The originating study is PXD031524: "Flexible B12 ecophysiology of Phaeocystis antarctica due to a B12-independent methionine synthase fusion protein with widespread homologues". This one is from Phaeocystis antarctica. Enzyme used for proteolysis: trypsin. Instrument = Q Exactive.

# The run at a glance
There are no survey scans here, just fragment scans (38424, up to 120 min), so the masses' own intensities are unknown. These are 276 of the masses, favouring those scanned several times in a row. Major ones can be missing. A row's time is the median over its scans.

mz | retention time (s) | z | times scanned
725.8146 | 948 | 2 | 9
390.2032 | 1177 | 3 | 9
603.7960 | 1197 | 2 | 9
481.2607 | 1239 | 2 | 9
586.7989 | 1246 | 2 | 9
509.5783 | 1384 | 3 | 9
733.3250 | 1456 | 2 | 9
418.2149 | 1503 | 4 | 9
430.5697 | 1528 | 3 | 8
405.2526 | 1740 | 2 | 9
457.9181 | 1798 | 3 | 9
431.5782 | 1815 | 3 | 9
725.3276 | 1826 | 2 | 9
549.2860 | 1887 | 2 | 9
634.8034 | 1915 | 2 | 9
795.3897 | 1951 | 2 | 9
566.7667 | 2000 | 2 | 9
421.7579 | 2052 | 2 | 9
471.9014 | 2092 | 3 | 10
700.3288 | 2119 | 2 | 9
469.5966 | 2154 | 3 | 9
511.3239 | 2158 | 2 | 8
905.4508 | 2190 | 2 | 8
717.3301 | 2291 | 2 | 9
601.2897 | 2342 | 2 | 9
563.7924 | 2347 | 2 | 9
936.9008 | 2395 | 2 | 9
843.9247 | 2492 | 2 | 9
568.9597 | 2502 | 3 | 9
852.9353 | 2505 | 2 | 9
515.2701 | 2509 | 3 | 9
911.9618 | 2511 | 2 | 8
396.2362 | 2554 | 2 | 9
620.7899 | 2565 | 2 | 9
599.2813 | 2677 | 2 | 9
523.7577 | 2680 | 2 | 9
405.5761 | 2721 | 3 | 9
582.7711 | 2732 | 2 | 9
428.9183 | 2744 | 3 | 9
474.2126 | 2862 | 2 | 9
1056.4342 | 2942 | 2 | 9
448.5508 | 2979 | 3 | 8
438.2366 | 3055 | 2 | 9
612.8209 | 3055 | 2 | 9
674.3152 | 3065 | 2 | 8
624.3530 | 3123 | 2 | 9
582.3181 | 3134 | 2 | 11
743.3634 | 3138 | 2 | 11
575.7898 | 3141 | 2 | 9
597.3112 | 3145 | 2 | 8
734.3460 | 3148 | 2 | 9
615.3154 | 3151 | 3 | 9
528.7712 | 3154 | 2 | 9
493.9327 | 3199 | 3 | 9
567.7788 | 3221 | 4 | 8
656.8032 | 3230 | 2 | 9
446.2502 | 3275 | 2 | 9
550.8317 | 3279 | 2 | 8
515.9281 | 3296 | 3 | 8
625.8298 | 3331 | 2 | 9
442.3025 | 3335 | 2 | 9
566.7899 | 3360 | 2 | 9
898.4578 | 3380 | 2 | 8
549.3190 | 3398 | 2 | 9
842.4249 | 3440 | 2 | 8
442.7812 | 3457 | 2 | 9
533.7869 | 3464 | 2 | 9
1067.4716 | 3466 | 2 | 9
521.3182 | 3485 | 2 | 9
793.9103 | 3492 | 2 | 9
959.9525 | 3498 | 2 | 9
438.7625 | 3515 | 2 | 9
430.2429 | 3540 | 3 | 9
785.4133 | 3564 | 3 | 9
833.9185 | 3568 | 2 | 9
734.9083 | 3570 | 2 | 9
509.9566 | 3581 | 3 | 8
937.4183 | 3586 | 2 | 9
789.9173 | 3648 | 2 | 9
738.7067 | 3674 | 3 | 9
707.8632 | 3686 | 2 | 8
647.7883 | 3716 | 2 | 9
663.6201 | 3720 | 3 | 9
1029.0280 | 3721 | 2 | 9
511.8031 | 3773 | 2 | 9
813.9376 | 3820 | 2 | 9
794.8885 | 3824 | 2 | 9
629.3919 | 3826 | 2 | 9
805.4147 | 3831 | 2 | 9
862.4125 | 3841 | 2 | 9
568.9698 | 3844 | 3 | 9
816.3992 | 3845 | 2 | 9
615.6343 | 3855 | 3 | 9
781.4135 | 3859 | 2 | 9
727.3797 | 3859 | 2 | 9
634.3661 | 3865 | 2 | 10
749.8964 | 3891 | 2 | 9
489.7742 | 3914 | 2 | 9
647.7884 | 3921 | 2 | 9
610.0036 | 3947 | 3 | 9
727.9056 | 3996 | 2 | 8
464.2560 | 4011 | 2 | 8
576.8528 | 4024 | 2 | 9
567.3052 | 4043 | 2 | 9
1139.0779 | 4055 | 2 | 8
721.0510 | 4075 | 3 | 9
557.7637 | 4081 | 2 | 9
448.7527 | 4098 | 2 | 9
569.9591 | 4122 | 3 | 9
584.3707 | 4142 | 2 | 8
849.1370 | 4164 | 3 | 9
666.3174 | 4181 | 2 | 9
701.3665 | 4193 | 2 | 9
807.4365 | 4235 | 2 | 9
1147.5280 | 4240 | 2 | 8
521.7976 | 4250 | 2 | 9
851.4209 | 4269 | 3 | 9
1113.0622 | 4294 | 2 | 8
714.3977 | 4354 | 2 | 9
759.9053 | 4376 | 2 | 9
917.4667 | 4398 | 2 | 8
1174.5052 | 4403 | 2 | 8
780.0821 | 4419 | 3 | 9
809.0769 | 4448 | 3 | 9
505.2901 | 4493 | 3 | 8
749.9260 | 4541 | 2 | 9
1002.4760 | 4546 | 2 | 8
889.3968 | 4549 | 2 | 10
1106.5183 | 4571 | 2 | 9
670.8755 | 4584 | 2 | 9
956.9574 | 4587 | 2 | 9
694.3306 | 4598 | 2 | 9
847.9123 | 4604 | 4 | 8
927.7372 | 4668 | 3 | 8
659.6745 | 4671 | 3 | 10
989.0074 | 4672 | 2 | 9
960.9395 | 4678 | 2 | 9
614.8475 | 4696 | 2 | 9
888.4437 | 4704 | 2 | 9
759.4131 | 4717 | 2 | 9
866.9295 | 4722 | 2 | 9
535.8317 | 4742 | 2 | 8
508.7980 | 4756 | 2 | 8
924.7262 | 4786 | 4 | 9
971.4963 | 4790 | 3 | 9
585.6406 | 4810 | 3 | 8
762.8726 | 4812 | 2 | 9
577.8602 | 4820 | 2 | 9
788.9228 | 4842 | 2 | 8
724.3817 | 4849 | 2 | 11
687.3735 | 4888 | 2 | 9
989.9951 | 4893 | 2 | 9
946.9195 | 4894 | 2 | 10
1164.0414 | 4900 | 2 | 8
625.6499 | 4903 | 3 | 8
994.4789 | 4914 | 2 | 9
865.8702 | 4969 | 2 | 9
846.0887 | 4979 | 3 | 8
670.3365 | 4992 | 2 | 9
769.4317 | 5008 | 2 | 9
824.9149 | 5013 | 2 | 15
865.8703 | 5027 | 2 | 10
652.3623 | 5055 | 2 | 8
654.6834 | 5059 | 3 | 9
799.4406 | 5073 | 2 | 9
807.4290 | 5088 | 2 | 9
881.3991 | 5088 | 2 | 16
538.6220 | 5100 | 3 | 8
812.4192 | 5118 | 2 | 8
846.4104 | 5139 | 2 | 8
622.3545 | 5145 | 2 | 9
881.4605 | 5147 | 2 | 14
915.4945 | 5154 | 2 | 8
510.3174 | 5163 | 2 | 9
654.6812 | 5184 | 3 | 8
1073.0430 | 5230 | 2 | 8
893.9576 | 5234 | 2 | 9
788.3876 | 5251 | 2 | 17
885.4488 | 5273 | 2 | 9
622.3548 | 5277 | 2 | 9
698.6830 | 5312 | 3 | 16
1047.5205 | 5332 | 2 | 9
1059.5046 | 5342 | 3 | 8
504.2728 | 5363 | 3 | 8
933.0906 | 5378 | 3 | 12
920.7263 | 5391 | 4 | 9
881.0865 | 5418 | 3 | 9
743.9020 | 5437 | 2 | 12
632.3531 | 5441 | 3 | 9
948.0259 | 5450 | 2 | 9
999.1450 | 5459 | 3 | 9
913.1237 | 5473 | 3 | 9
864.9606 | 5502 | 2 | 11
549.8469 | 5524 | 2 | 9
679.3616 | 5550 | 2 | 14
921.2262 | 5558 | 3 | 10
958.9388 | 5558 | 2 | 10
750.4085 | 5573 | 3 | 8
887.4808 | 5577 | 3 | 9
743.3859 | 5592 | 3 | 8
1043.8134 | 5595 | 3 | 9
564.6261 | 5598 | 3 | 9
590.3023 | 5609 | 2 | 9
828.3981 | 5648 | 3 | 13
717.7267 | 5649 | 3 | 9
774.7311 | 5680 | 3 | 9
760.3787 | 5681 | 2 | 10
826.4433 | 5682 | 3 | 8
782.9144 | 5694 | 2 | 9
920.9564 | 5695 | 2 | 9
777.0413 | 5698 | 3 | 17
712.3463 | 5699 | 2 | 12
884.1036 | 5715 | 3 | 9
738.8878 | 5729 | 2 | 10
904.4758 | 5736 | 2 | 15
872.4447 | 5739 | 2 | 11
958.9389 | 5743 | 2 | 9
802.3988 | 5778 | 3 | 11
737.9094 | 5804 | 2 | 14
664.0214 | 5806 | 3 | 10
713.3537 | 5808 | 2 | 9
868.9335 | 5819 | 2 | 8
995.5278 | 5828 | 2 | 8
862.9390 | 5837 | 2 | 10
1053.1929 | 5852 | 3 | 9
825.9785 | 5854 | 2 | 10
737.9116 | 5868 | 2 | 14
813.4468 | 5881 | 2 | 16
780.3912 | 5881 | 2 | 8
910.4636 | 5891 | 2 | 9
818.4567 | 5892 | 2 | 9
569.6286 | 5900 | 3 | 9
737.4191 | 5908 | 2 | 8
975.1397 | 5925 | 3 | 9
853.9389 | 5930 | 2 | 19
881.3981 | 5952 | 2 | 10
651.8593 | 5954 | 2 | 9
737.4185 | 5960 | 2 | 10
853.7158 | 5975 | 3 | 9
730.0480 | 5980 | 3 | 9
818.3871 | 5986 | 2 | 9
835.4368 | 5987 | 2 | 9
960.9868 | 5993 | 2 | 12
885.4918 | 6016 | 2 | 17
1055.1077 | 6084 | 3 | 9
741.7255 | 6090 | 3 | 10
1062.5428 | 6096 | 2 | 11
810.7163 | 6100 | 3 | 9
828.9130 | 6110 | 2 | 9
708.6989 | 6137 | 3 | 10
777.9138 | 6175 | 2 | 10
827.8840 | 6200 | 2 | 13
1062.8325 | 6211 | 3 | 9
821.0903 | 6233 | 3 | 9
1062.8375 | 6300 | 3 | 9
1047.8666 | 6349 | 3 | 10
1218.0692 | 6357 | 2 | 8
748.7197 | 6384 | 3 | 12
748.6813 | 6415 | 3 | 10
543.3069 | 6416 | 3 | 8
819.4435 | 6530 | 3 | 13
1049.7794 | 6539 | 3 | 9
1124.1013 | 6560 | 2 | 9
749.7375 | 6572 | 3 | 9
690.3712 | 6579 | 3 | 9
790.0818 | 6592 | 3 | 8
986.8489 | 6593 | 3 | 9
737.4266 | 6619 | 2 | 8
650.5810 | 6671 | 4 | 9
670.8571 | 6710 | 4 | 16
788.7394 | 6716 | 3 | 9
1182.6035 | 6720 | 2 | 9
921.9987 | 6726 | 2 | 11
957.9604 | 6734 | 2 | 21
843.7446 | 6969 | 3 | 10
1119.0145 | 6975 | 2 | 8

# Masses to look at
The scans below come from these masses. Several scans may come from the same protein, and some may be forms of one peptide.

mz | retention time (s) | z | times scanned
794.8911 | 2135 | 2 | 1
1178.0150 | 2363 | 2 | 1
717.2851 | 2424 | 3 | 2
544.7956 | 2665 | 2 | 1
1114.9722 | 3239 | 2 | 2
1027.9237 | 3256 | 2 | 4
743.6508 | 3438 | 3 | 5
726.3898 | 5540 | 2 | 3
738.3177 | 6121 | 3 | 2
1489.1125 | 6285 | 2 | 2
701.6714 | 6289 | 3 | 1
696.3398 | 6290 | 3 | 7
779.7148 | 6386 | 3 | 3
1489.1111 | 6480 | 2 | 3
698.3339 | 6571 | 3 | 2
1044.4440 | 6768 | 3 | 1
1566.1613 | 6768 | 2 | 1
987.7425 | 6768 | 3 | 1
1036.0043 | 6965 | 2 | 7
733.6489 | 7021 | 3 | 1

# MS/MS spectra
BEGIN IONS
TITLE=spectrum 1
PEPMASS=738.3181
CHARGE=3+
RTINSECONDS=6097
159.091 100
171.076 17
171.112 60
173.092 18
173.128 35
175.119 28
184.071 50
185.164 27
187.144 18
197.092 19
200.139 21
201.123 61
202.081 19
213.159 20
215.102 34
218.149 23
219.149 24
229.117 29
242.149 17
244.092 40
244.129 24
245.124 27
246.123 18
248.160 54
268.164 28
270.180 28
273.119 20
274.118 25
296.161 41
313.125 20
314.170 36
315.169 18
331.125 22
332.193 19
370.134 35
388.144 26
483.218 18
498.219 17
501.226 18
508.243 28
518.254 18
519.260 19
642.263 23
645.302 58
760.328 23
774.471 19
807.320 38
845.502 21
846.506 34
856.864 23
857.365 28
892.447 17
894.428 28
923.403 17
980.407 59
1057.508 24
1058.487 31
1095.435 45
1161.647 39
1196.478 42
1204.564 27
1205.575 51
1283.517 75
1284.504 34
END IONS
Candidate: GSGADIVGSWSTDGYDHMESK(me)
ID confidence: moderate, 65%
Other possibilities: GSGADIVGSWSTDGYDHME(me)SK, very low, 15%
These differ only in where the modification sits.
From: Flavodoxin-like domain-containing protein (PANT1444_LOCUS19329, A0A6T7TZC0), if the peptide is right
Assignments for the leading candidate: immonium W (159.091) | b3-H2O+ (184.071) | b3+ (202.081) | int. GAD (244.092) | int. VGS (244.129) | a4+ (245.124) | y2+ (248.160) | int. IVG (270.180) | b4+ (273.119) | int. SGAD (331.125) | b5-H2O+ (370.134) | b5+ (388.144) | b6-H2O+ (483.218) | b6+ (501.226) | y4+ (508.243) | y11++ (642.263) | y5+ (645.302) | y6+ (760.328) | y14++ (807.320) | y15++ (856.864) | y15++ isotope (857.365) | y7+ (923.403) | y8+ (980.407) | y9+ (1095.435) | y10+ (1196.478) | y11+ (1283.517)

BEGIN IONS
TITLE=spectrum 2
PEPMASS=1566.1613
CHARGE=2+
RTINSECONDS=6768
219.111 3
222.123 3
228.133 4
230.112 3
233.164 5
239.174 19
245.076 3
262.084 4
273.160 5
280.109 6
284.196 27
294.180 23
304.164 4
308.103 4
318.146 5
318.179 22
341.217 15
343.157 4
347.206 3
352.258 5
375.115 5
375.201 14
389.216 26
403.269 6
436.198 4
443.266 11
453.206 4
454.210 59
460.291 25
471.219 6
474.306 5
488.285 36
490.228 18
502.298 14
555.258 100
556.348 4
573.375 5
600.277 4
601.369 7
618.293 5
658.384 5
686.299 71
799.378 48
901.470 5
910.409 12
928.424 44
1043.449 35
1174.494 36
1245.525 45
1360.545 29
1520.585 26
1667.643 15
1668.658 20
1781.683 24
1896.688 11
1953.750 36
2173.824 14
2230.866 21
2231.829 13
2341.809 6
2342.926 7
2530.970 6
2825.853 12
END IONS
Candidate: VAIFGLGDQGGYGDNFC(cam)DAMDELMTC(cam)FK
ID confidence: very high, 98%
Other possibilities: none in contention
From: Flavodoxin-like domain-containing protein (PANT1444_LOCUS19329, A0A6T7TZC0)
Assignments: int. GLG (228.133) | int. DE (245.076) | int. TC(cam) (262.084) | int. FC(cam)-CO (280.109) | b3+ (284.196) | y2+ (294.180) | int. FC(cam) (308.103) | int. IFG (318.179) | int. GLGD (343.157) | int. FGLG (375.201) | int. AIFG (389.216) | y3-H2O+ (436.198) | y3+ (454.210) | a5+ (460.291) | b5+ (488.285) | y4+ (555.258) | a6+ (573.375) | b6+ (601.369) | b7+ (658.384) | y5+ (686.299) | y6+ (799.378) | b9+ (901.470) | y7-H2O+ (910.409) | y7+ (928.424) | y8+ (1043.449) | y9+ (1174.494) | y10+ (1245.525) | y11+ (1360.545) | y12+ (1520.585) | y13+ (1667.643) | y13+ isotope (1668.658) | y14+ (1781.683) | y16+ (1953.750) | y18+ (2173.824) | y19+ (2230.866) | y22+ (2530.970)

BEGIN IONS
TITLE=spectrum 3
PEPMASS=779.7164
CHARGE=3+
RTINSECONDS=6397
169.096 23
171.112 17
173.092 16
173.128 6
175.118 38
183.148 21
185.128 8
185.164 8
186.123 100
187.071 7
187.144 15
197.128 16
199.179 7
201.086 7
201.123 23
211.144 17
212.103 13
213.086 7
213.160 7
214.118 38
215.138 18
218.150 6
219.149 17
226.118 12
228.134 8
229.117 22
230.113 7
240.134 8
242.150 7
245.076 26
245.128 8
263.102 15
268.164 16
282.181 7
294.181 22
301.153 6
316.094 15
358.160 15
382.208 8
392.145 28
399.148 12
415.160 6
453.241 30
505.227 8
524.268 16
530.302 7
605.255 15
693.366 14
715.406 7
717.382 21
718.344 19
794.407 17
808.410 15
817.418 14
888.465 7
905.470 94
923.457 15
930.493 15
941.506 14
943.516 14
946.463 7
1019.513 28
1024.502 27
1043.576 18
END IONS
Candidate: NVFDEIIDEATANPGVQTFEK
ID confidence: high, 90%
Other possibilities: none in contention
From: Phosphotransferase (PANT1444_LOCUS8954, A0A7S0ELF7)
Assignments: a2+ (186.123) | b2+ (214.118) | int. DEI (358.160) | int. PGVQ (382.208) | int. FDE (392.145) | y8++ (453.241) | int. FDEI (505.227) | y4+ (524.268) | b5+ (605.255) | b6+ (718.344) | y7+ (808.410) | y8+ (905.470) | b8+ (946.463) | y9+ (1019.513)
Probably mixed in: EGM(ox)VVTLAPLTAITETYANGLR [z=3] - y1+ (175.118) | b2+ (187.071) | y5+ (530.302) | y6+ (693.366) | y8+ (923.457) | y9+ (1024.502)

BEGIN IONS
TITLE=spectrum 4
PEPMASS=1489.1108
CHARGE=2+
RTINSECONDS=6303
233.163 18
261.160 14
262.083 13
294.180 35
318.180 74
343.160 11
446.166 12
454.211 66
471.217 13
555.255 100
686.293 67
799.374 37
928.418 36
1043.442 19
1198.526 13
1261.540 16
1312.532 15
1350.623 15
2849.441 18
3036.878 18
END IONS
Relative to scan 2, the neutral mass is about 154.10 Da lighter. Recurring here: that scan's y2+, y3+, y4+, y5+, y6+, y7+ and y8+.
Candidate: IFGLGDQGGYGDNFC(cam)DAM(ox)DELMTC(cam)FK
ID confidence: high, 90%
Other possibilities: none in contention
From: Flavodoxin-like domain-containing protein (PANT1444_LOCUS19329, A0A6T7TZC0)
Assignments: a2+ (233.163) | b2+ (261.160) | int. TC(cam) (262.083) | y2+ (294.180) | b3+ (318.180) | int. GLGD (343.160) | y3+ (454.211) | y4+ (555.255) | y5+ (686.293) | y6+ (799.374) | y7+ (928.418) | y8+ (1043.442) | y10+ (1261.540)

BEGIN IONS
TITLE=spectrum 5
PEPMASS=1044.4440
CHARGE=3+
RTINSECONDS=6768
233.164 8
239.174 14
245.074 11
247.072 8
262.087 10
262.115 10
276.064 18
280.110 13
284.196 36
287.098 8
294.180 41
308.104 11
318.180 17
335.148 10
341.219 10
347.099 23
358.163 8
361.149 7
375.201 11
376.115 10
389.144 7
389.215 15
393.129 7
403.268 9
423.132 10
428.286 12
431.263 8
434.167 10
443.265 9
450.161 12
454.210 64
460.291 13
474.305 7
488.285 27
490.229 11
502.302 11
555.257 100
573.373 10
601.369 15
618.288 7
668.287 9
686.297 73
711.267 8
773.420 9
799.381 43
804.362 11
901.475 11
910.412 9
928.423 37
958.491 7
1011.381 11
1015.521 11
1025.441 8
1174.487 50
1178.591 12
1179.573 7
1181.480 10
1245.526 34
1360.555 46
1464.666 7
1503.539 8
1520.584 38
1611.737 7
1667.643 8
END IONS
Same neutral mass as scan 2, in a different charge state and at about the same time. The peaks in common include scan 2's y5+, y6+, y7+, y9+, y10+, y11+, y12+ and y13+.
Candidate: VAIFGLGDQGGYGDNFC(cam)DAMDELMTC(cam)FK
ID confidence: very high, 99%
Other possibilities: none in contention
From: Flavodoxin-like domain-containing protein (PANT1444_LOCUS19329, A0A6T7TZC0)
Assignments: int. DE (245.074) | int. MD (247.072) | int. TC(cam) (262.087) | int. C(cam)D (276.064) | int. FC(cam)-CO (280.110) | b3+ (284.196) | int. GDN (287.098) | y2+ (294.180) | int. FC(cam) (308.104) | int. IFG (318.180) | int. C(cam)DA (347.099) | int. FGLG (375.201) | int. MDE (376.115) | int. AIFG (389.215) | a4+ (403.268) | int. FC(cam)D (423.132) | b4+ (431.263) | int. GDNF (434.167) | int. YGDN (450.161) | y3+ (454.210) | a5+ (460.291) | b5+ (488.285) | y4+ (555.257) | a6+ (573.373) | b6+ (601.369) | y5-H2O+ (668.287) | y5+ (686.297) | b8+ (773.420) | y6+ (799.381) | b9+ (901.475) | y7-H2O+ (910.412) | y7+ (928.423) | b10+ (958.491) | b11+ (1015.521) | y8-H2O+ (1025.441) | y9+ (1174.487) | y10+ (1245.526) | y11+ (1360.555) | b15+ (1464.666) | y12+ (1520.584) | b16+ (1611.737) | y13+ (1667.643)

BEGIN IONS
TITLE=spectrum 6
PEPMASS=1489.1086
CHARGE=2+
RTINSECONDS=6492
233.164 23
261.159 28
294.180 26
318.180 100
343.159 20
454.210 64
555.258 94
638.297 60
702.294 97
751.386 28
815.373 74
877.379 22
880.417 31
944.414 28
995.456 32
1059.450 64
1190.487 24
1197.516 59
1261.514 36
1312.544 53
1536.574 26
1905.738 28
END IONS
Same precursor as scan 4, but 3 min later. A modification may sit on another residue here, which would move the fragments between the two sites. Recurring here: scan 4's b2+, b3+, y2+, y3+, y4+ and y10+.
Candidate: IFGLGDQGGYGDNFC(cam)DAMDELM(ox)TC(cam)FK
ID confidence: high, 90%
Other possibilities: none in contention
From: Flavodoxin-like domain-containing protein (PANT1444_LOCUS19329, A0A6T7TZC0)
Assignments: a2+ (233.164) | b2+ (261.159) | y2+ (294.180) | b3+ (318.180) | int. GLGD (343.159) | y3+ (454.210) | y4+ (555.258) | y5-CH4SO+ (638.297) | y5+ (702.294) | y6+ (815.373) | y7-CH4SO+ (880.417) | y7+ (944.414) | y8+ (1059.450) | y9+ (1190.487) | y10-CH4SO+ (1197.516) | y10+ (1261.514) | y11-CH4SO+ (1312.544) | y12+ (1536.574) | y16-CH4SO+ (1905.738)

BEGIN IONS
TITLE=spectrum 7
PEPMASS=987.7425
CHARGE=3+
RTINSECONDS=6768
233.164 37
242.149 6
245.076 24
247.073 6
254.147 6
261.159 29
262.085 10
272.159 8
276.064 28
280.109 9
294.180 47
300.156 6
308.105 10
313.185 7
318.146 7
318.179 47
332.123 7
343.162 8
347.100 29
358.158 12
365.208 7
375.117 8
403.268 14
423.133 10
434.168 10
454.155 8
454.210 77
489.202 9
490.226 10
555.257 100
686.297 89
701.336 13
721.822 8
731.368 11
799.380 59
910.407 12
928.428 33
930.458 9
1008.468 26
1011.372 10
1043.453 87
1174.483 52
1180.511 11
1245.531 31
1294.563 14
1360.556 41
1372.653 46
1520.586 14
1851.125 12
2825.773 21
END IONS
Relative to scan 6, the neutral mass is about 16.00 Da lighter. The peaks in common include scan 6's b2+, b3+, y2+, y3+ and y4+. Shifted by that mass: scan 6's y5+ to 686.297, y6+ to 799.380, y7+ to 928.428, y8+ to 1043.453, y9+ to 1174.483.
Candidate: IFGLGDQGGYGDNFC(cam)DAMDELMTC(cam)FK
ID confidence: very high, 99%
Other possibilities: none in contention
From: Flavodoxin-like domain-containing protein (PANT1444_LOCUS19329, A0A6T7TZC0)
Assignments: a2+ (233.164) | int. DE (245.076) | int. MD (247.073) | b2+ (261.159) | int. TC(cam) (262.085) | int. C(cam)D (276.064) | int. FC(cam)-CO (280.109) | y2+ (294.180) | int. FC(cam) (308.105) | b3+ (318.179) | int. GLGD (343.162) | int. C(cam)DA (347.100) | int. DEL (358.158) | int. FC(cam)D (423.133) | int. GDNF (434.168) | y3+ (454.210) | int. MDEL (489.202) | y4+ (555.257) | y5+ (686.297) | b7+ (731.368) | y6+ (799.380) | y7-H2O+ (910.407) | y7+ (928.428) | b10+ (1008.468) | y8+ (1043.453) | y9+ (1174.483) | b12+ (1180.511) | y10+ (1245.531) | b13+ (1294.563) | y11+ (1360.556) | y12+ (1520.586)

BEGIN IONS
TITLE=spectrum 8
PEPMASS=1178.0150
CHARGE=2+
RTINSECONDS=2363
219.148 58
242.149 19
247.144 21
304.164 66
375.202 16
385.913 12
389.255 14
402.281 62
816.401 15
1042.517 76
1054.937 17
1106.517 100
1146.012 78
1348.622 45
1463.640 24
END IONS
Candidate: FVGLAC(cam)DEDNQPEM(ox)SEDRVK
ID confidence: high, 90%
Other possibilities: none in contention
From: Flavodoxin-like domain-containing protein (PANT1444_LOCUS19329, A0A6T7TZC0)
Assignments: a2+ (219.148) | int. GLA (242.149) | b2+ (247.144) | b3+ (304.164) | y3+ (402.281) | y9-CH4SO+ (1042.517) | y18++ (1054.937) | y9+ (1106.517) | parent-CH4SO++ (1146.012) | y11+ (1348.622) | y12+ (1463.640)

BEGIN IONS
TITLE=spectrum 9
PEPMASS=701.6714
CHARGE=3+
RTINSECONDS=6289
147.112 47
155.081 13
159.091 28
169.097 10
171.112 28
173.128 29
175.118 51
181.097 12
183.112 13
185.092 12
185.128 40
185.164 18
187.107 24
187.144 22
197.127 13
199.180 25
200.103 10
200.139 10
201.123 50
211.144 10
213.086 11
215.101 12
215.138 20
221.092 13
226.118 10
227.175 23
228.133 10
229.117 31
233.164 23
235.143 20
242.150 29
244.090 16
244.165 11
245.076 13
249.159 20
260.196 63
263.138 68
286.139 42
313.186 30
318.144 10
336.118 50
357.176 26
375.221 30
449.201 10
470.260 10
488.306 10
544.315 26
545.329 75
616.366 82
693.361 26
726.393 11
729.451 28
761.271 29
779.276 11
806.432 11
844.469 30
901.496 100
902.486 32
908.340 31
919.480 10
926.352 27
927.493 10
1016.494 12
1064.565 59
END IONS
Candidate: SGTAW(diox)DEFIYGDLAGLDLK
ID confidence: moderate, 80%
Other possibilities: none in contention
From: Flavodoxin-like domain-containing protein (PANT1444_LOCUS19329, A0A6T7TZC0), if the peptide is right
Assignments: y1+ (147.112) | immonium W (159.091) | int. LAG (242.150) | y2+ (260.196) | int. GDL (286.139) | int. YGD (336.118) | int. GDLA (357.176) | y3+ (375.221) | int. IYGD (449.201) | y4+ (488.306) | y5+ (545.329) | y6+ (616.366) | y7+ (729.451) | b7-H2O+ (761.271) | b7+ (779.276) | y8+ (844.469) | y9+ (901.496) | b8-H2O+ (908.340) | b8+ (926.352) | y10+ (1064.565)

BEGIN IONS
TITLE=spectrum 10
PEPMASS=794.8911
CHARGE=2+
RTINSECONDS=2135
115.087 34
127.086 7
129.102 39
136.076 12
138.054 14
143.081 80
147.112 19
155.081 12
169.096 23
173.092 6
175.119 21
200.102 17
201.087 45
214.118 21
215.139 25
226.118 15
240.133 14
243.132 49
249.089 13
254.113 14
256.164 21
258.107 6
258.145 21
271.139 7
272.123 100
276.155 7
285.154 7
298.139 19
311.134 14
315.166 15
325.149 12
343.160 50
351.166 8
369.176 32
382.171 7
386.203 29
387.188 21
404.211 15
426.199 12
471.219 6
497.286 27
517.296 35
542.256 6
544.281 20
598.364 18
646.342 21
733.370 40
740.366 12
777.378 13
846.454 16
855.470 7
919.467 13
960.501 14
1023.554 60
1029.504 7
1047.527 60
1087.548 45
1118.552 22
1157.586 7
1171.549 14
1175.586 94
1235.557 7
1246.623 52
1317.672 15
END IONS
Candidate: AAEAAGASNLSELQEK
ID confidence: very high, 99%
Other possibilities: none in contention
From: WHEP-TRS domain-containing protein (PANT1444_LOCUS9028, A0A7S0EIF8)
Assignments: a2+ (115.087) | y1-H2O+ (129.102) | b2+ (143.081) | y1+ (147.112) | int. AE-CO (173.092) | int. AAG (200.102) | int. AE (201.087) | int. EL-CO (215.139) | int. EL (243.132) | b3-H2O+ (254.113) | int. QE (258.107) | y2-H2O+ (258.145) | int. AAGA (271.139) | b3+ (272.123) | y2+ (276.155) | a4+ (315.166) | b4-H2O+ (325.149) | b4+ (343.160) | y3-H2O+ (386.203) | y3-NH3+ (387.188) | y3+ (404.211) | b6+ (471.219) | y4+ (517.296) | b7+ (542.256) | y5+ (646.342) | y6+ (733.370) | y7+ (846.454) | y8+ (960.501) | y9+ (1047.527) | y11-H2O+ (1157.586) | y11+ (1175.586) | y12+ (1246.623) | y13+ (1317.672)

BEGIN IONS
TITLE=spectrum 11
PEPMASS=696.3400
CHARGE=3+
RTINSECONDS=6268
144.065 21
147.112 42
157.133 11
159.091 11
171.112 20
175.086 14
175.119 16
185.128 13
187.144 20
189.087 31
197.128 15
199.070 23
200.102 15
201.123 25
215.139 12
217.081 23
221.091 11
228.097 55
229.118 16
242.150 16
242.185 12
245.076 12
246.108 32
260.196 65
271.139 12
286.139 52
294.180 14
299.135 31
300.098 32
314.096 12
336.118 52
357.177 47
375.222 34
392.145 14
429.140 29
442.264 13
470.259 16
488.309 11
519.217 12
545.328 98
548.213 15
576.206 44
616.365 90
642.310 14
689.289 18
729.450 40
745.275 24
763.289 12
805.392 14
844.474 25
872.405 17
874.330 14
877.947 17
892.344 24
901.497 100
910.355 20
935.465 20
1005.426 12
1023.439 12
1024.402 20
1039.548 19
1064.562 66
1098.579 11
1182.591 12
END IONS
Candidate: SGTAW(ox)DEFIYGDLAGLDLK
ID confidence: moderate, 75%
Other possibilities: none in contention
From: Flavodoxin-like domain-containing protein (PANT1444_LOCUS19329, A0A6T7TZC0), if the peptide is right
Assignments: y1+ (147.112) | int. LA-CO (157.133) | immonium W (159.091) | int. GL (171.112) | int. LA (185.128) | int. DL-CO (201.123) | int. DE-CO (217.081) | int. YG (221.091) | b3-H2O+ (228.097) | int. DL (229.118) | int. LAG (242.150) | y2-H2O+ (242.185) | int. DE (245.076) | b3+ (246.108) | y2+ (260.196) | int. GDL (286.139) | b4-H2O+ (299.135) | int. YGD (336.118) | int. GDLA (357.177) | y3+ (375.222) | int. DEF (392.145) | y4+ (488.309) | b5+ (519.217) | y5+ (545.328) | y6+ (616.365) | y7+ (729.450) | b7-H2O+ (745.275) | b7+ (763.289) | y8+ (844.474) | b8-H2O+ (892.344) | y9+ (901.497) | b8+ (910.355) | b9-H2O+ (1005.426) | b9+ (1023.439) | y10+ (1064.562)

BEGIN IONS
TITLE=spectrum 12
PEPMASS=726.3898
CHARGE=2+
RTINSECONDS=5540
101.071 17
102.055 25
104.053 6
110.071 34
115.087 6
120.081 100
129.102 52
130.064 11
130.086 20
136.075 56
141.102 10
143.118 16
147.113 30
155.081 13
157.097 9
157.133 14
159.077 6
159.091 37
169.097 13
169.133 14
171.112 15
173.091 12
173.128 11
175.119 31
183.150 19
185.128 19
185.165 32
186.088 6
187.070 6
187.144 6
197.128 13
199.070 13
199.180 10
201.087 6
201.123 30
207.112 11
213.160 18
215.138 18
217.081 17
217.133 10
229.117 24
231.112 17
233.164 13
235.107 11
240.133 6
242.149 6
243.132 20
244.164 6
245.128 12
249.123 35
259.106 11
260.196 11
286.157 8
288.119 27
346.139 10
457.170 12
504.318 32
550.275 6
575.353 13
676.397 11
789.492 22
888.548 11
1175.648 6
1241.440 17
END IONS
Candidate: EFSEAVLTAPFLK
ID confidence: very high, 99%
Other possibilities: none in contention
From: (d)CMP kinase (PANT1444_LOCUS16322, A0A7S0HVR3)
Assignments: a1+ (102.055) | immonium F (120.081) | y1-H2O+ (129.102) | y1-NH3+ (130.086) | y1+ (147.113) | a2+ (249.123) | b2-H2O+ (259.106) | y2+ (260.196) | int. SEA (288.119) | b3-H2O+ (346.139) | y4+ (504.318) | y5+ (575.353) | y6+ (676.397) | y7+ (789.492) | y8+ (888.548) | y11+ (1175.648)

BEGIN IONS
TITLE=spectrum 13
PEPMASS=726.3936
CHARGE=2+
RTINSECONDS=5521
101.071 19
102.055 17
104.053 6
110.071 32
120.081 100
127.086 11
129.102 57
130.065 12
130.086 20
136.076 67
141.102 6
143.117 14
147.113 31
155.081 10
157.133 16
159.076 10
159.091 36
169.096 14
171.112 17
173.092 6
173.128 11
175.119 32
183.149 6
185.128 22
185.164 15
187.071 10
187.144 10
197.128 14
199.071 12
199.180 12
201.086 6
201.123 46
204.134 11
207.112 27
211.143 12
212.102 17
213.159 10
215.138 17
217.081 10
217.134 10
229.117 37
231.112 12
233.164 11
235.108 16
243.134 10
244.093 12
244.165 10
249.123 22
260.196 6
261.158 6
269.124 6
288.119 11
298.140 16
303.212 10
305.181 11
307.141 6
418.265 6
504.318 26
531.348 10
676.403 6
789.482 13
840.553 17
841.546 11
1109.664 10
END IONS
Same precursor as scan 12 and at about the same time. The peaks in common include scan 12's y1+, y2+, y4+, y6+ and y7+.
Candidate: EFSEAVLTAPFLK
ID confidence: high, 85%
Other possibilities: none in contention
From: (d)CMP kinase (PANT1444_LOCUS16322, A0A7S0HVR3)
Assignments: a1+ (102.055) | immonium F (120.081) | y1-H2O+ (129.102) | y1-NH3+ (130.086) | y1+ (147.113) | a2+ (249.123) | y2+ (260.196) | int. SEA (288.119) | y4+ (504.318) | y6+ (676.403) | y7+ (789.482)

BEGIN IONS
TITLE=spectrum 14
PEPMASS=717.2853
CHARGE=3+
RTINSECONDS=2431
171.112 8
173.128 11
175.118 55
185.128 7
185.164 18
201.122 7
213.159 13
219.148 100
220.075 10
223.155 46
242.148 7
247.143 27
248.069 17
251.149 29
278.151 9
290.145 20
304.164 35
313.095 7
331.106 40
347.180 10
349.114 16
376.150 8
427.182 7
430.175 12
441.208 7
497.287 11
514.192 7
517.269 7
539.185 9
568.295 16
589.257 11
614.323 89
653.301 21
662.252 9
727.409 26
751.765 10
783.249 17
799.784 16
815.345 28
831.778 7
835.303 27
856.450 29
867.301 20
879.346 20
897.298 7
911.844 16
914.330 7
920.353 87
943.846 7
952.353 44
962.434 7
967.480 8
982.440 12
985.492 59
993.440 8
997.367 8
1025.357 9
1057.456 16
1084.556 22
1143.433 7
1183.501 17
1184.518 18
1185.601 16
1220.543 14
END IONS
Relative to scan 8, the neutral mass is about 205.18 Da lighter. The peaks in common include that scan's b2+ and b3+. Moved by the same mass, divided by the ion's charge: scan 8's y18++ to 952.353 (y16++ here).
Candidate: FVGLAC(cam)DEDNQPEM(ox)SEDR and a sodium ion in place of a proton (+21.982 Da), position not fixed by the fragments
ID confidence: high, 85%
Other possibilities: none in contention
From: Flavodoxin-like domain-containing protein (PANT1444_LOCUS19329, A0A6T7TZC0)
Assignments: y1+ (175.118) | a2+ (219.148) | int. GLA (242.148) | b2+ (247.143) | y2+ (290.145) | b3+ (304.164) | y5-CH4SO+ (589.257) | y12++ (751.765) | y13-CH4SO++ (799.784) | y7-CH4SO+ (815.345) | y13++ (831.778) | y14-CH4SO++ (835.303) | y14++ (867.301) | y7+ (879.346) | y16-CH4SO++ (920.353) | y16-NH3++ (943.846) | y16++ (952.353) | y9-CH4SO+ (1057.456) | b10+ (1143.433)

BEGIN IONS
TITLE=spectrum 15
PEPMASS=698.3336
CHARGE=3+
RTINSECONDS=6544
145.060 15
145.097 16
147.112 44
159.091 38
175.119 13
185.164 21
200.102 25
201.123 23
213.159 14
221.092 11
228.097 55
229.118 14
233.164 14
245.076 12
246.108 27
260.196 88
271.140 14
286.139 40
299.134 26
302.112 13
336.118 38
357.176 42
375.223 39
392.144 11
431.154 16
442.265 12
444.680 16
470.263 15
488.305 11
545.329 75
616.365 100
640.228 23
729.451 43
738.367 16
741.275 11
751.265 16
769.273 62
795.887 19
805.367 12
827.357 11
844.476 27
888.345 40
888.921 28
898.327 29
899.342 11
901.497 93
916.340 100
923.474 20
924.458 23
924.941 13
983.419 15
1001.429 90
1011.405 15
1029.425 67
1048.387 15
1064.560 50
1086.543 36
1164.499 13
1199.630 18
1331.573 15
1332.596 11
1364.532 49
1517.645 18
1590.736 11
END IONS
Candidate: SGTAWDEFIYGDLAGLDLK plus a sodium ion in place of a proton (+21.982 Da), site not determined
ID confidence: high, 90%
Other possibilities: none in contention
From: Flavodoxin-like domain-containing protein (PANT1444_LOCUS19329, A0A6T7TZC0)
Assignments: b2+ (145.060) | y1+ (147.112) | immonium W (159.091) | int. DL-CO (201.123) | int. YG (221.092) | b3-H2O+ (228.097) | int. DL (229.118) | b3+ (246.108) | y2+ (260.196) | int. GDL (286.139) | b4-H2O+ (299.134) | int. WD (302.112) | int. YGD (336.118) | int. GDLA (357.176) | y3+ (375.223) | y4+ (488.305) | y5+ (545.329) | y6+ (616.365) | y7+ (729.451) | y13++ (738.367) | a7+ (741.275) | b7-H2O+ (751.265) | b7+ (769.273) | y14++ (795.887) | y8+ (844.476) | a8+ (888.345) | y15++ (888.921) | b8-H2O+ (898.327) | y9+ (901.497) | b8+ (916.340) | a9+ (1001.429) | b9-H2O+ (1011.405) | b9+ (1029.425) | y10+ (1064.560) | b12+ (1364.532)

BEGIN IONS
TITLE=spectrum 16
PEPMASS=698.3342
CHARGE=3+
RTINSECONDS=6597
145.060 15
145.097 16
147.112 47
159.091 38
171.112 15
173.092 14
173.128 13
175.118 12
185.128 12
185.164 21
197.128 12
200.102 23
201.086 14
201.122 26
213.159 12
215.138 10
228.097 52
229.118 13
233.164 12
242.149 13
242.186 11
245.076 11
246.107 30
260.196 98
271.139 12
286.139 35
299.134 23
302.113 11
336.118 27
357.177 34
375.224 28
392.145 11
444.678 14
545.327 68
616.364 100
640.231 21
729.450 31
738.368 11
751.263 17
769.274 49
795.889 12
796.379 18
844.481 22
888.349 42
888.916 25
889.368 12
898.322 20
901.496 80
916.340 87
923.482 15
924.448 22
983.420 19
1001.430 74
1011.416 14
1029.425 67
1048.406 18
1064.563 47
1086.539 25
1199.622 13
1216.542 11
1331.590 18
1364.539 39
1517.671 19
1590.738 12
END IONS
The same precursor as scan 15. Shared peaks include scan 15's y6+, y7+, y8+, y9+, y10+, y13++, y14++ and y15++.
Candidate: SGTAWDEFIYGDLAGLDLK with a sodium ion in place of a proton (+21.982 Da); the site is not settled
ID confidence: high, 90%
Other possibilities: none in contention
From: Flavodoxin-like domain-containing protein (PANT1444_LOCUS19329, A0A6T7TZC0)
Assignments: b2+ (145.060) | int. TA-CO (145.097) | y1+ (147.112) | immonium W (159.091) | int. GL (171.112) | int. TA (173.092) | int. LA (185.128) | int. DL-CO (201.122) | b3-H2O+ (228.097) | int. DL (229.118) | int. LAG (242.149) | y2-H2O+ (242.186) | b3+ (246.107) | y2+ (260.196) | int. GDL (286.139) | b4-H2O+ (299.134) | int. WD (302.113) | int. YGD (336.118) | int. GDLA (357.177) | y3+ (375.224) | y5+ (545.327) | y6+ (616.364) | y7+ (729.450) | y13++ (738.368) | b7-H2O+ (751.263) | b7+ (769.274) | y14++ (795.889) | y8+ (844.481) | a8+ (888.349) | y15++ (888.916) | b8-H2O+ (898.322) | y9+ (901.496) | b8+ (916.340) | y16++ (924.448) | a9+ (1001.430) | b9-H2O+ (1011.416) | b9+ (1029.425) | y10+ (1064.563) | b12+ (1364.539)

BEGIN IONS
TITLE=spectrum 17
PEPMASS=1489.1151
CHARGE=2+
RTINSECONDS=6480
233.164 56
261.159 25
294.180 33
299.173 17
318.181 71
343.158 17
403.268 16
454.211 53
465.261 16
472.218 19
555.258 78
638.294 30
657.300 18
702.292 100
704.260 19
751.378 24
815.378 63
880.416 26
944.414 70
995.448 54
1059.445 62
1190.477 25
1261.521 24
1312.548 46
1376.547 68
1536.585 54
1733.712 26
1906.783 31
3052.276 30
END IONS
Same precursor as scan 4, but 3 min later. A modification may sit on another residue here, which would move the fragments between the two sites. The peaks in common include scan 4's b2+, b3+, y2+, y3+, y4+ and y10+.
Candidate: IFGLGDQGGYGDNFC(cam)DAMDELM(ox)TC(cam)FK
ID confidence: very high, 99%
Other possibilities: none in contention
From: Flavodoxin-like domain-containing protein (PANT1444_LOCUS19329, A0A6T7TZC0)
Assignments: a2+ (233.164) | b2+ (261.159) | y2+ (294.180) | b3+ (318.181) | int. GLGD (343.158) | y3+ (454.211) | y4+ (555.258) | y5-CH4SO+ (638.294) | y5+ (702.292) | y6-CH4SO+ (751.378) | y6+ (815.378) | y7-CH4SO+ (880.416) | y7+ (944.414) | y8-CH4SO+ (995.448) | y8+ (1059.445) | y9+ (1190.477) | y10+ (1261.521) | y11-CH4SO+ (1312.548) | y11+ (1376.547) | y12+ (1536.585)

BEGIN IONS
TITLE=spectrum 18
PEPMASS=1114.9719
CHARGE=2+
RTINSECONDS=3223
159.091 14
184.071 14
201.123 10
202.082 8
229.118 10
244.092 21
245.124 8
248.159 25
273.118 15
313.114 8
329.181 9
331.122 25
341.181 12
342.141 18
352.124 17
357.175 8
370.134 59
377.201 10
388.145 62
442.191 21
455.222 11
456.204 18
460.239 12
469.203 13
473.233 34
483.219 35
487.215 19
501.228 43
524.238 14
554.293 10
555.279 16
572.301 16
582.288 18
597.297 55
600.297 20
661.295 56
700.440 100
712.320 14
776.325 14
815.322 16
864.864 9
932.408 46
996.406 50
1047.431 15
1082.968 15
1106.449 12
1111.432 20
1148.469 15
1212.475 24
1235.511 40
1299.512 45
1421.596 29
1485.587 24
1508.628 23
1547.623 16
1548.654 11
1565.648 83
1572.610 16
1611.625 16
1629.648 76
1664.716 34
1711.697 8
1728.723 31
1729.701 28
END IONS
Candidate: GSGADIVGSWSTDGYDHM(ox)ESK(me)
ID confidence: low, 60%
Other possibilities: GSGADIVGSWSTDGYDHM(ox)E(me)SK, very low, 20%
These differ only in where the modification sits.
From: Flavodoxin-like domain-containing protein (PANT1444_LOCUS19329, A0A6T7TZC0), if the peptide is right
Assignments for the leading candidate: immonium W (159.091) | b3-H2O+ (184.071) | int. DI-CO (201.123) | b3+ (202.082) | int. DI (229.118) | int. GAD (244.092) | a4+ (245.124) | y2+ (248.159) | b4+ (273.118) | int. SGAD (331.122) | int. GADI (357.175) | b5-H2O+ (370.134) | y3+ (377.201) | b5+ (388.145) | y4-CH4SO+ (460.239) | a6+ (473.233) | b6-H2O+ (483.219) | b6+ (501.228) | y4+ (524.238) | a7+ (572.301) | b7-H2O+ (582.288) | y5-CH4SO+ (597.297) | b7+ (600.297) | y5+ (661.295) | y6-CH4SO+ (712.320) | y6+ (776.325) | y14++ (815.322) | y15++ (864.864) | y8-CH4SO+ (932.408) | y8+ (996.406) | y9-CH4SO+ (1047.431) | parent-CH4SO++ (1082.968) | parent-NH3++ (1106.449) | y9+ (1111.432) | y10+ (1212.475) | y11-CH4SO+ (1235.511) | y11+ (1299.512) | y12-CH4SO+ (1421.596) | y12+ (1485.587) | y13-CH4SO+ (1508.628) | y14-CH4SO+ (1565.648) | y13+ (1572.610) | y14-H2O+ (1611.625) | y14+ (1629.648) | y15-CH4SO+ (1664.716) | y15-NH3+ (1711.697) | y15+ (1728.723)

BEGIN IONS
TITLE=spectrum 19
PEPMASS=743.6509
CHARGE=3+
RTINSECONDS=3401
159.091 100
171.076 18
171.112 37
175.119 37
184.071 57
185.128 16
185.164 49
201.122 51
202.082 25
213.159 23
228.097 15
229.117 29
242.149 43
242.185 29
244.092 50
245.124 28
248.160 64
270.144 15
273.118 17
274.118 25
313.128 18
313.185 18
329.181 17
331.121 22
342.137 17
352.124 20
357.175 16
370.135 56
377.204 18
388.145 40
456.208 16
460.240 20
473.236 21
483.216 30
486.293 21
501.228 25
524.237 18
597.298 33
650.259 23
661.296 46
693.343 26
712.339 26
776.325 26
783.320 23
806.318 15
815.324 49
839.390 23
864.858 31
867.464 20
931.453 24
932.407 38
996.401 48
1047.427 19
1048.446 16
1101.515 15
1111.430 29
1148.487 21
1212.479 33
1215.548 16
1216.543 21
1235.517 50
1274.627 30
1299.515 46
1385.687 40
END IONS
Candidate: GSGADIVGSWSTDGYDHM(ox)ESK(me)
ID confidence: low, 60%
Other possibilities: GSGADIVGSWSTDGYDHM(ox)E(me)SK, very low, 20%
These differ only in where the modification sits.
From: Flavodoxin-like domain-containing protein (PANT1444_LOCUS19329, A0A6T7TZC0), if the peptide is right
Assignments for the leading candidate: immonium W (159.091) | b3-H2O+ (184.071) | int. IV-CO (185.164) | int. DI-CO (201.122) | b3+ (202.082) | int. IV (213.159) | int. DI (229.117) | int. GAD (244.092) | a4+ (245.124) | y2+ (248.160) | b4+ (273.118) | int. SW (274.118) | int. SGAD (331.121) | int. GADI (357.175) | b5-H2O+ (370.135) | y3+ (377.204) | b5+ (388.145) | y4-CH4SO+ (460.240) | a6+ (473.236) | b6-H2O+ (483.216) | b6+ (501.228) | y4+ (524.237) | y5-CH4SO+ (597.298) | y11++ (650.259) | y5+ (661.296) | y6+ (776.325) | y14-H2O++ (806.318) | y14++ (815.324) | y15++ (864.858) | y8-CH4SO+ (932.407) | y8+ (996.401) | y9+ (1111.430) | y10-CH4SO+ (1148.487) | y10+ (1212.479) | y11-CH4SO+ (1235.517) | y11+ (1299.515)

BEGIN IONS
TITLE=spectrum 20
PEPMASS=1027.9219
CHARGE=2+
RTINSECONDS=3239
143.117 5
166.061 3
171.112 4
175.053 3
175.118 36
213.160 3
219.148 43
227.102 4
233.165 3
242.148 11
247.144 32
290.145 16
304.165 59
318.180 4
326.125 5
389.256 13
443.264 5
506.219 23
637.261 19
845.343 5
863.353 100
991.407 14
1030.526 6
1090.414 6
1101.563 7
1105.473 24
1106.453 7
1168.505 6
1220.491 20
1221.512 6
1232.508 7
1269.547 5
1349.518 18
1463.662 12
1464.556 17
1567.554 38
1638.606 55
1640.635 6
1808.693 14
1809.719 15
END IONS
Relative to scan 14, the neutral mass is about 95.00 Da lighter. Recurring here: scan 14's b2+, b3+, y1+ and y2+.
Candidate: FVGLACDEDNQPEMSEDR
ID confidence: very high, 99%
Other possibilities: none in contention
From: Flavodoxin-like domain-containing protein (PANT1444_LOCUS19329, A0A6T7TZC0)
Assignments: int. GL-CO (143.117) | int. GL (171.112) | int. AC (175.053) | y1+ (175.118) | a2+ (219.148) | int. PE (227.102) | int. GLA (242.148) | b2+ (247.144) | y2+ (290.145) | b3+ (304.165) | y4+ (506.219) | y5+ (637.261) | y7-H2O+ (845.343) | y7+ (863.353) | y8+ (991.407) | y9+ (1105.473) | y10+ (1220.491) | y11+ (1349.518) | y12+ (1464.556) | y13+ (1567.554) | y14+ (1638.606) | y16+ (1808.693)

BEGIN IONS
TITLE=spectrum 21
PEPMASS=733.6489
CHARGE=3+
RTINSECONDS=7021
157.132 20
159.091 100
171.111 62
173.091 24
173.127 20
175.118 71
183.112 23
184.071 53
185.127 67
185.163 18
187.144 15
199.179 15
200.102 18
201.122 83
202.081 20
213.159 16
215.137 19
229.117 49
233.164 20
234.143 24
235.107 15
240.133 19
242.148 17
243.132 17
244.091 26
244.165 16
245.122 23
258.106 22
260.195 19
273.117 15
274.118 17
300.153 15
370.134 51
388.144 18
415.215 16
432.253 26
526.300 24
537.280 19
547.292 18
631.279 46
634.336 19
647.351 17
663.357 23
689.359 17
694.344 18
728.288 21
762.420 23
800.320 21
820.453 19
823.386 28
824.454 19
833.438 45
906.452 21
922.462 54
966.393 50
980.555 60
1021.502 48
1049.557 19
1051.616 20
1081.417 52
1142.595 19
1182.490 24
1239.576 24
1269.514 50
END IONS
Candidate: GSGADIVGSWSTDGYDHMESK
ID confidence: very high, 99%
Other possibilities: none in contention
From: Flavodoxin-like domain-containing protein (PANT1444_LOCUS19329, A0A6T7TZC0)
Assignments: immonium W (159.091) | y3-H2O++ (173.091) | b3-H2O+ (184.071) | b3+ (202.081) | y2+ (234.143) | int. GAD (244.091) | a4+ (245.122) | b4+ (273.117) | int. ADI (300.153) | b5-H2O+ (370.134) | b5+ (388.144) | y5+ (631.279) | y12++ (728.288) | y14++ (800.320) | y8+ (966.393) | y9+ (1081.417)

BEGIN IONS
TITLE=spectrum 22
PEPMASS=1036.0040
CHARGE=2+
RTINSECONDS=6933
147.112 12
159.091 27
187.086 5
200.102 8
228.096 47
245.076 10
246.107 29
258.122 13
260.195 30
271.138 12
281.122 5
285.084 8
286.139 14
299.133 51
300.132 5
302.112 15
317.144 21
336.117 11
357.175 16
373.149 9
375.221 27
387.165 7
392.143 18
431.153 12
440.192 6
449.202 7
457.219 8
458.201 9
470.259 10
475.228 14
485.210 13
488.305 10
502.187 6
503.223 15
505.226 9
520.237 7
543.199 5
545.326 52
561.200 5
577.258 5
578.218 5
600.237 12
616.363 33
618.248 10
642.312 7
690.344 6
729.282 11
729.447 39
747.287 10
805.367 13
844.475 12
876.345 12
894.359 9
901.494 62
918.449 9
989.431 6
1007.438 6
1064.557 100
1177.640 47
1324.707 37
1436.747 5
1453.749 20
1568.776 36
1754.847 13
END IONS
Compared with scan 15, the neutral mass is about 21.99 Da lighter. Recurring here: scan 15's y3+, y4+, y5+, y6+, y7+, y8+, y9+ and y10+. Moved by the same mass: that scan's b7+ to 747.287, b8+ to 894.359, b9+ to 1007.438.
Candidate: SGTAWDEFIYGDLAGLDLK
ID confidence: very high, 99%
Other possibilities: none in contention
From: Flavodoxin-like domain-containing protein (PANT1444_LOCUS19329, A0A6T7TZC0)
Assignments: y1+ (147.112) | immonium W (159.091) | b3-H2O+ (228.096) | int. DE (245.076) | b3+ (246.107) | int. AW (258.122) | y2+ (260.195) | int. GDL (286.139) | b4-H2O+ (299.133) | int. WD (302.112) | b4+ (317.144) | int. YGD (336.117) | int. GDLA (357.175) | int. AWD (373.149) | y3+ (375.221) | int. DEF (392.143) | int. WDE (431.153) | int. IYGD (449.202) | a5+ (475.228) | b5-H2O+ (485.210) | y4+ (488.305) | int. AWDE (502.187) | b5+ (503.223) | int. DEFI (505.226) | y5+ (545.326) | int. WDEF (578.218) | b6-H2O+ (600.237) | y6+ (616.363) | b6+ (618.248) | b7-H2O+ (729.282) | y7+ (729.447) | b7+ (747.287) | y8+ (844.475) | b8-H2O+ (876.345) | b8+ (894.359) | y9+ (901.494) | b9-H2O+ (989.431) | b9+ (1007.438) | y10+ (1064.557) | y11+ (1177.640) | y12+ (1324.707) | y13+ (1453.749) | y14+ (1568.776) | y15+ (1754.847)

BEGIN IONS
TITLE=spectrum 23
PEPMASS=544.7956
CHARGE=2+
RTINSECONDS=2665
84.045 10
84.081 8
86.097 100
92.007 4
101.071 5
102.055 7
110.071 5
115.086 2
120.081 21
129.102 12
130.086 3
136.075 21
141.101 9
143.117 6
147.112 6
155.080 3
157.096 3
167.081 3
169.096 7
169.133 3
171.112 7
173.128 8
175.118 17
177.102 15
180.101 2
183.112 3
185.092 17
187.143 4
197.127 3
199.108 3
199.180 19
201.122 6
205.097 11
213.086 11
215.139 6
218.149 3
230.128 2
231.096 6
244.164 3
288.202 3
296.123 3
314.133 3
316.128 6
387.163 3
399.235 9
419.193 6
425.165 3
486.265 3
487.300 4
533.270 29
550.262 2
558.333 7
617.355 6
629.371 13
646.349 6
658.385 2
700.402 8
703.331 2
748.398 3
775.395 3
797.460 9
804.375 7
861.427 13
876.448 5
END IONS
Candidate: GFSPAAAAQLR
ID confidence: very high, 99%
Other possibilities: none in contention
From: Phosphotransferase (PANT1444_LOCUS8954, A0A7S0ELF7)
Assignments: immonium Q-NH3 (84.045) | immonium L/I (86.097) | immonium Q (101.071) | immonium F (120.081) | int. PA-CO (141.101) | int. SP-CO (157.096) | int. SP-H2O (167.081) | int. PA (169.096) | y1+ (175.118) | a2+ (177.102) | int. SP (185.092) | b2+ (205.097) | y2+ (288.202) | y8++ (399.235) | y4+ (487.300) | y5+ (558.333) | y6+ (629.371) | y7+ (700.402) | y8+ (797.460)

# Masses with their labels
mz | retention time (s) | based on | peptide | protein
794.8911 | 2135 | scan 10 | AAEAAGASNLSELQEK | WHEP-TRS domain-containing protein (A0A7S0EIF8)
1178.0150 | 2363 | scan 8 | FVGLAC(cam)DEDNQPEM(ox)SEDRVK | Flavodoxin-like domain-containing protein (A0A6T7TZC0)
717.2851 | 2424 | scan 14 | FVGLAC(cam)DEDNQPEM(ox)SEDR + a sodium ion in place of a proton (+21.982 Da) (site open) | Flavodoxin-like domain-containing protein (A0A6T7TZC0)
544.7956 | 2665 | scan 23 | GFSPAAAAQLR | Phosphotransferase (A0A7S0ELF7)
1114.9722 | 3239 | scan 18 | GSGADIVGSWSTDGYDHM(ox)ESK(me) (uncertain) | Flavodoxin-like domain-containing protein (A0A6T7TZC0), if the peptide is right
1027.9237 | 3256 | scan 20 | FVGLACDEDNQPEMSEDR | Flavodoxin-like domain-containing protein (A0A6T7TZC0)
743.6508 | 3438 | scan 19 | GSGADIVGSWSTDGYDHM(ox)ESK(me) (uncertain) | Flavodoxin-like domain-containing protein (A0A6T7TZC0), if the peptide is right
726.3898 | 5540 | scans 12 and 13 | EFSEAVLTAPFLK | (d)CMP kinase (A0A7S0HVR3)
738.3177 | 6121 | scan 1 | GSGADIVGSWSTDGYDHMESK(me) (uncertain) | Flavodoxin-like domain-containing protein (A0A6T7TZC0), if the peptide is right
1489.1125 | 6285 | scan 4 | IFGLGDQGGYGDNFC(cam)DAM(ox)DELMTC(cam)FK | Flavodoxin-like domain-containing protein (A0A6T7TZC0)
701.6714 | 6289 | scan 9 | SGTAW(diox)DEFIYGDLAGLDLK (uncertain) | Flavodoxin-like domain-containing protein (A0A6T7TZC0), if the peptide is right
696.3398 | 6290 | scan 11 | SGTAW(ox)DEFIYGDLAGLDLK (uncertain) | Flavodoxin-like domain-containing protein (A0A6T7TZC0), if the peptide is right
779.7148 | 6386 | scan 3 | NVFDEIIDEATANPGVQTFEK | Phosphotransferase (A0A7S0ELF7)
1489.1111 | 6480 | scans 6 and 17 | IFGLGDQGGYGDNFC(cam)DAMDELM(ox)TC(cam)FK | Flavodoxin-like domain-containing protein (A0A6T7TZC0)
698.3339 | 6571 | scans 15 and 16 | SGTAWDEFIYGDLAGLDLK plus a sodium ion in place of a proton (+21.982 Da), site not determined | Flavodoxin-like domain-containing protein (A0A6T7TZC0)
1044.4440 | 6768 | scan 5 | VAIFGLGDQGGYGDNFC(cam)DAMDELMTC(cam)FK | Flavodoxin-like domain-containing protein (A0A6T7TZC0)
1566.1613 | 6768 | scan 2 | VAIFGLGDQGGYGDNFC(cam)DAMDELMTC(cam)FK | Flavodoxin-like domain-containing protein (A0A6T7TZC0)
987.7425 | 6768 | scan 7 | IFGLGDQGGYGDNFC(cam)DAMDELMTC(cam)FK | Flavodoxin-like domain-containing protein (A0A6T7TZC0)
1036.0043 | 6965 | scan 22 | SGTAWDEFIYGDLAGLDLK | Flavodoxin-like domain-containing protein (A0A6T7TZC0)
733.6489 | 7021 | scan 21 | GSGADIVGSWSTDGYDHMESK | Flavodoxin-like domain-containing protein (A0A6T7TZC0)

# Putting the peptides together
- Scans 2, 4, 5, 6, 7, 8, 14, 15, 16, 17, 20, 21 and 22: 6 peptides of Flavodoxin-like domain-containing protein (PANT1444_LOCUS19329, A0A6T7TZC0). These scans cover residues 95-113, 117-165 and 172-191 of its 204 residues. Scans 1, 9, 11, 18 and 19 may belong here too.
- Scans 3 and 23: 2 peptides of Phosphotransferase (PANT1444_LOCUS8954, A0A7S0ELF7). These scans cover residues 347-367 and 390-400 of its 541 residues.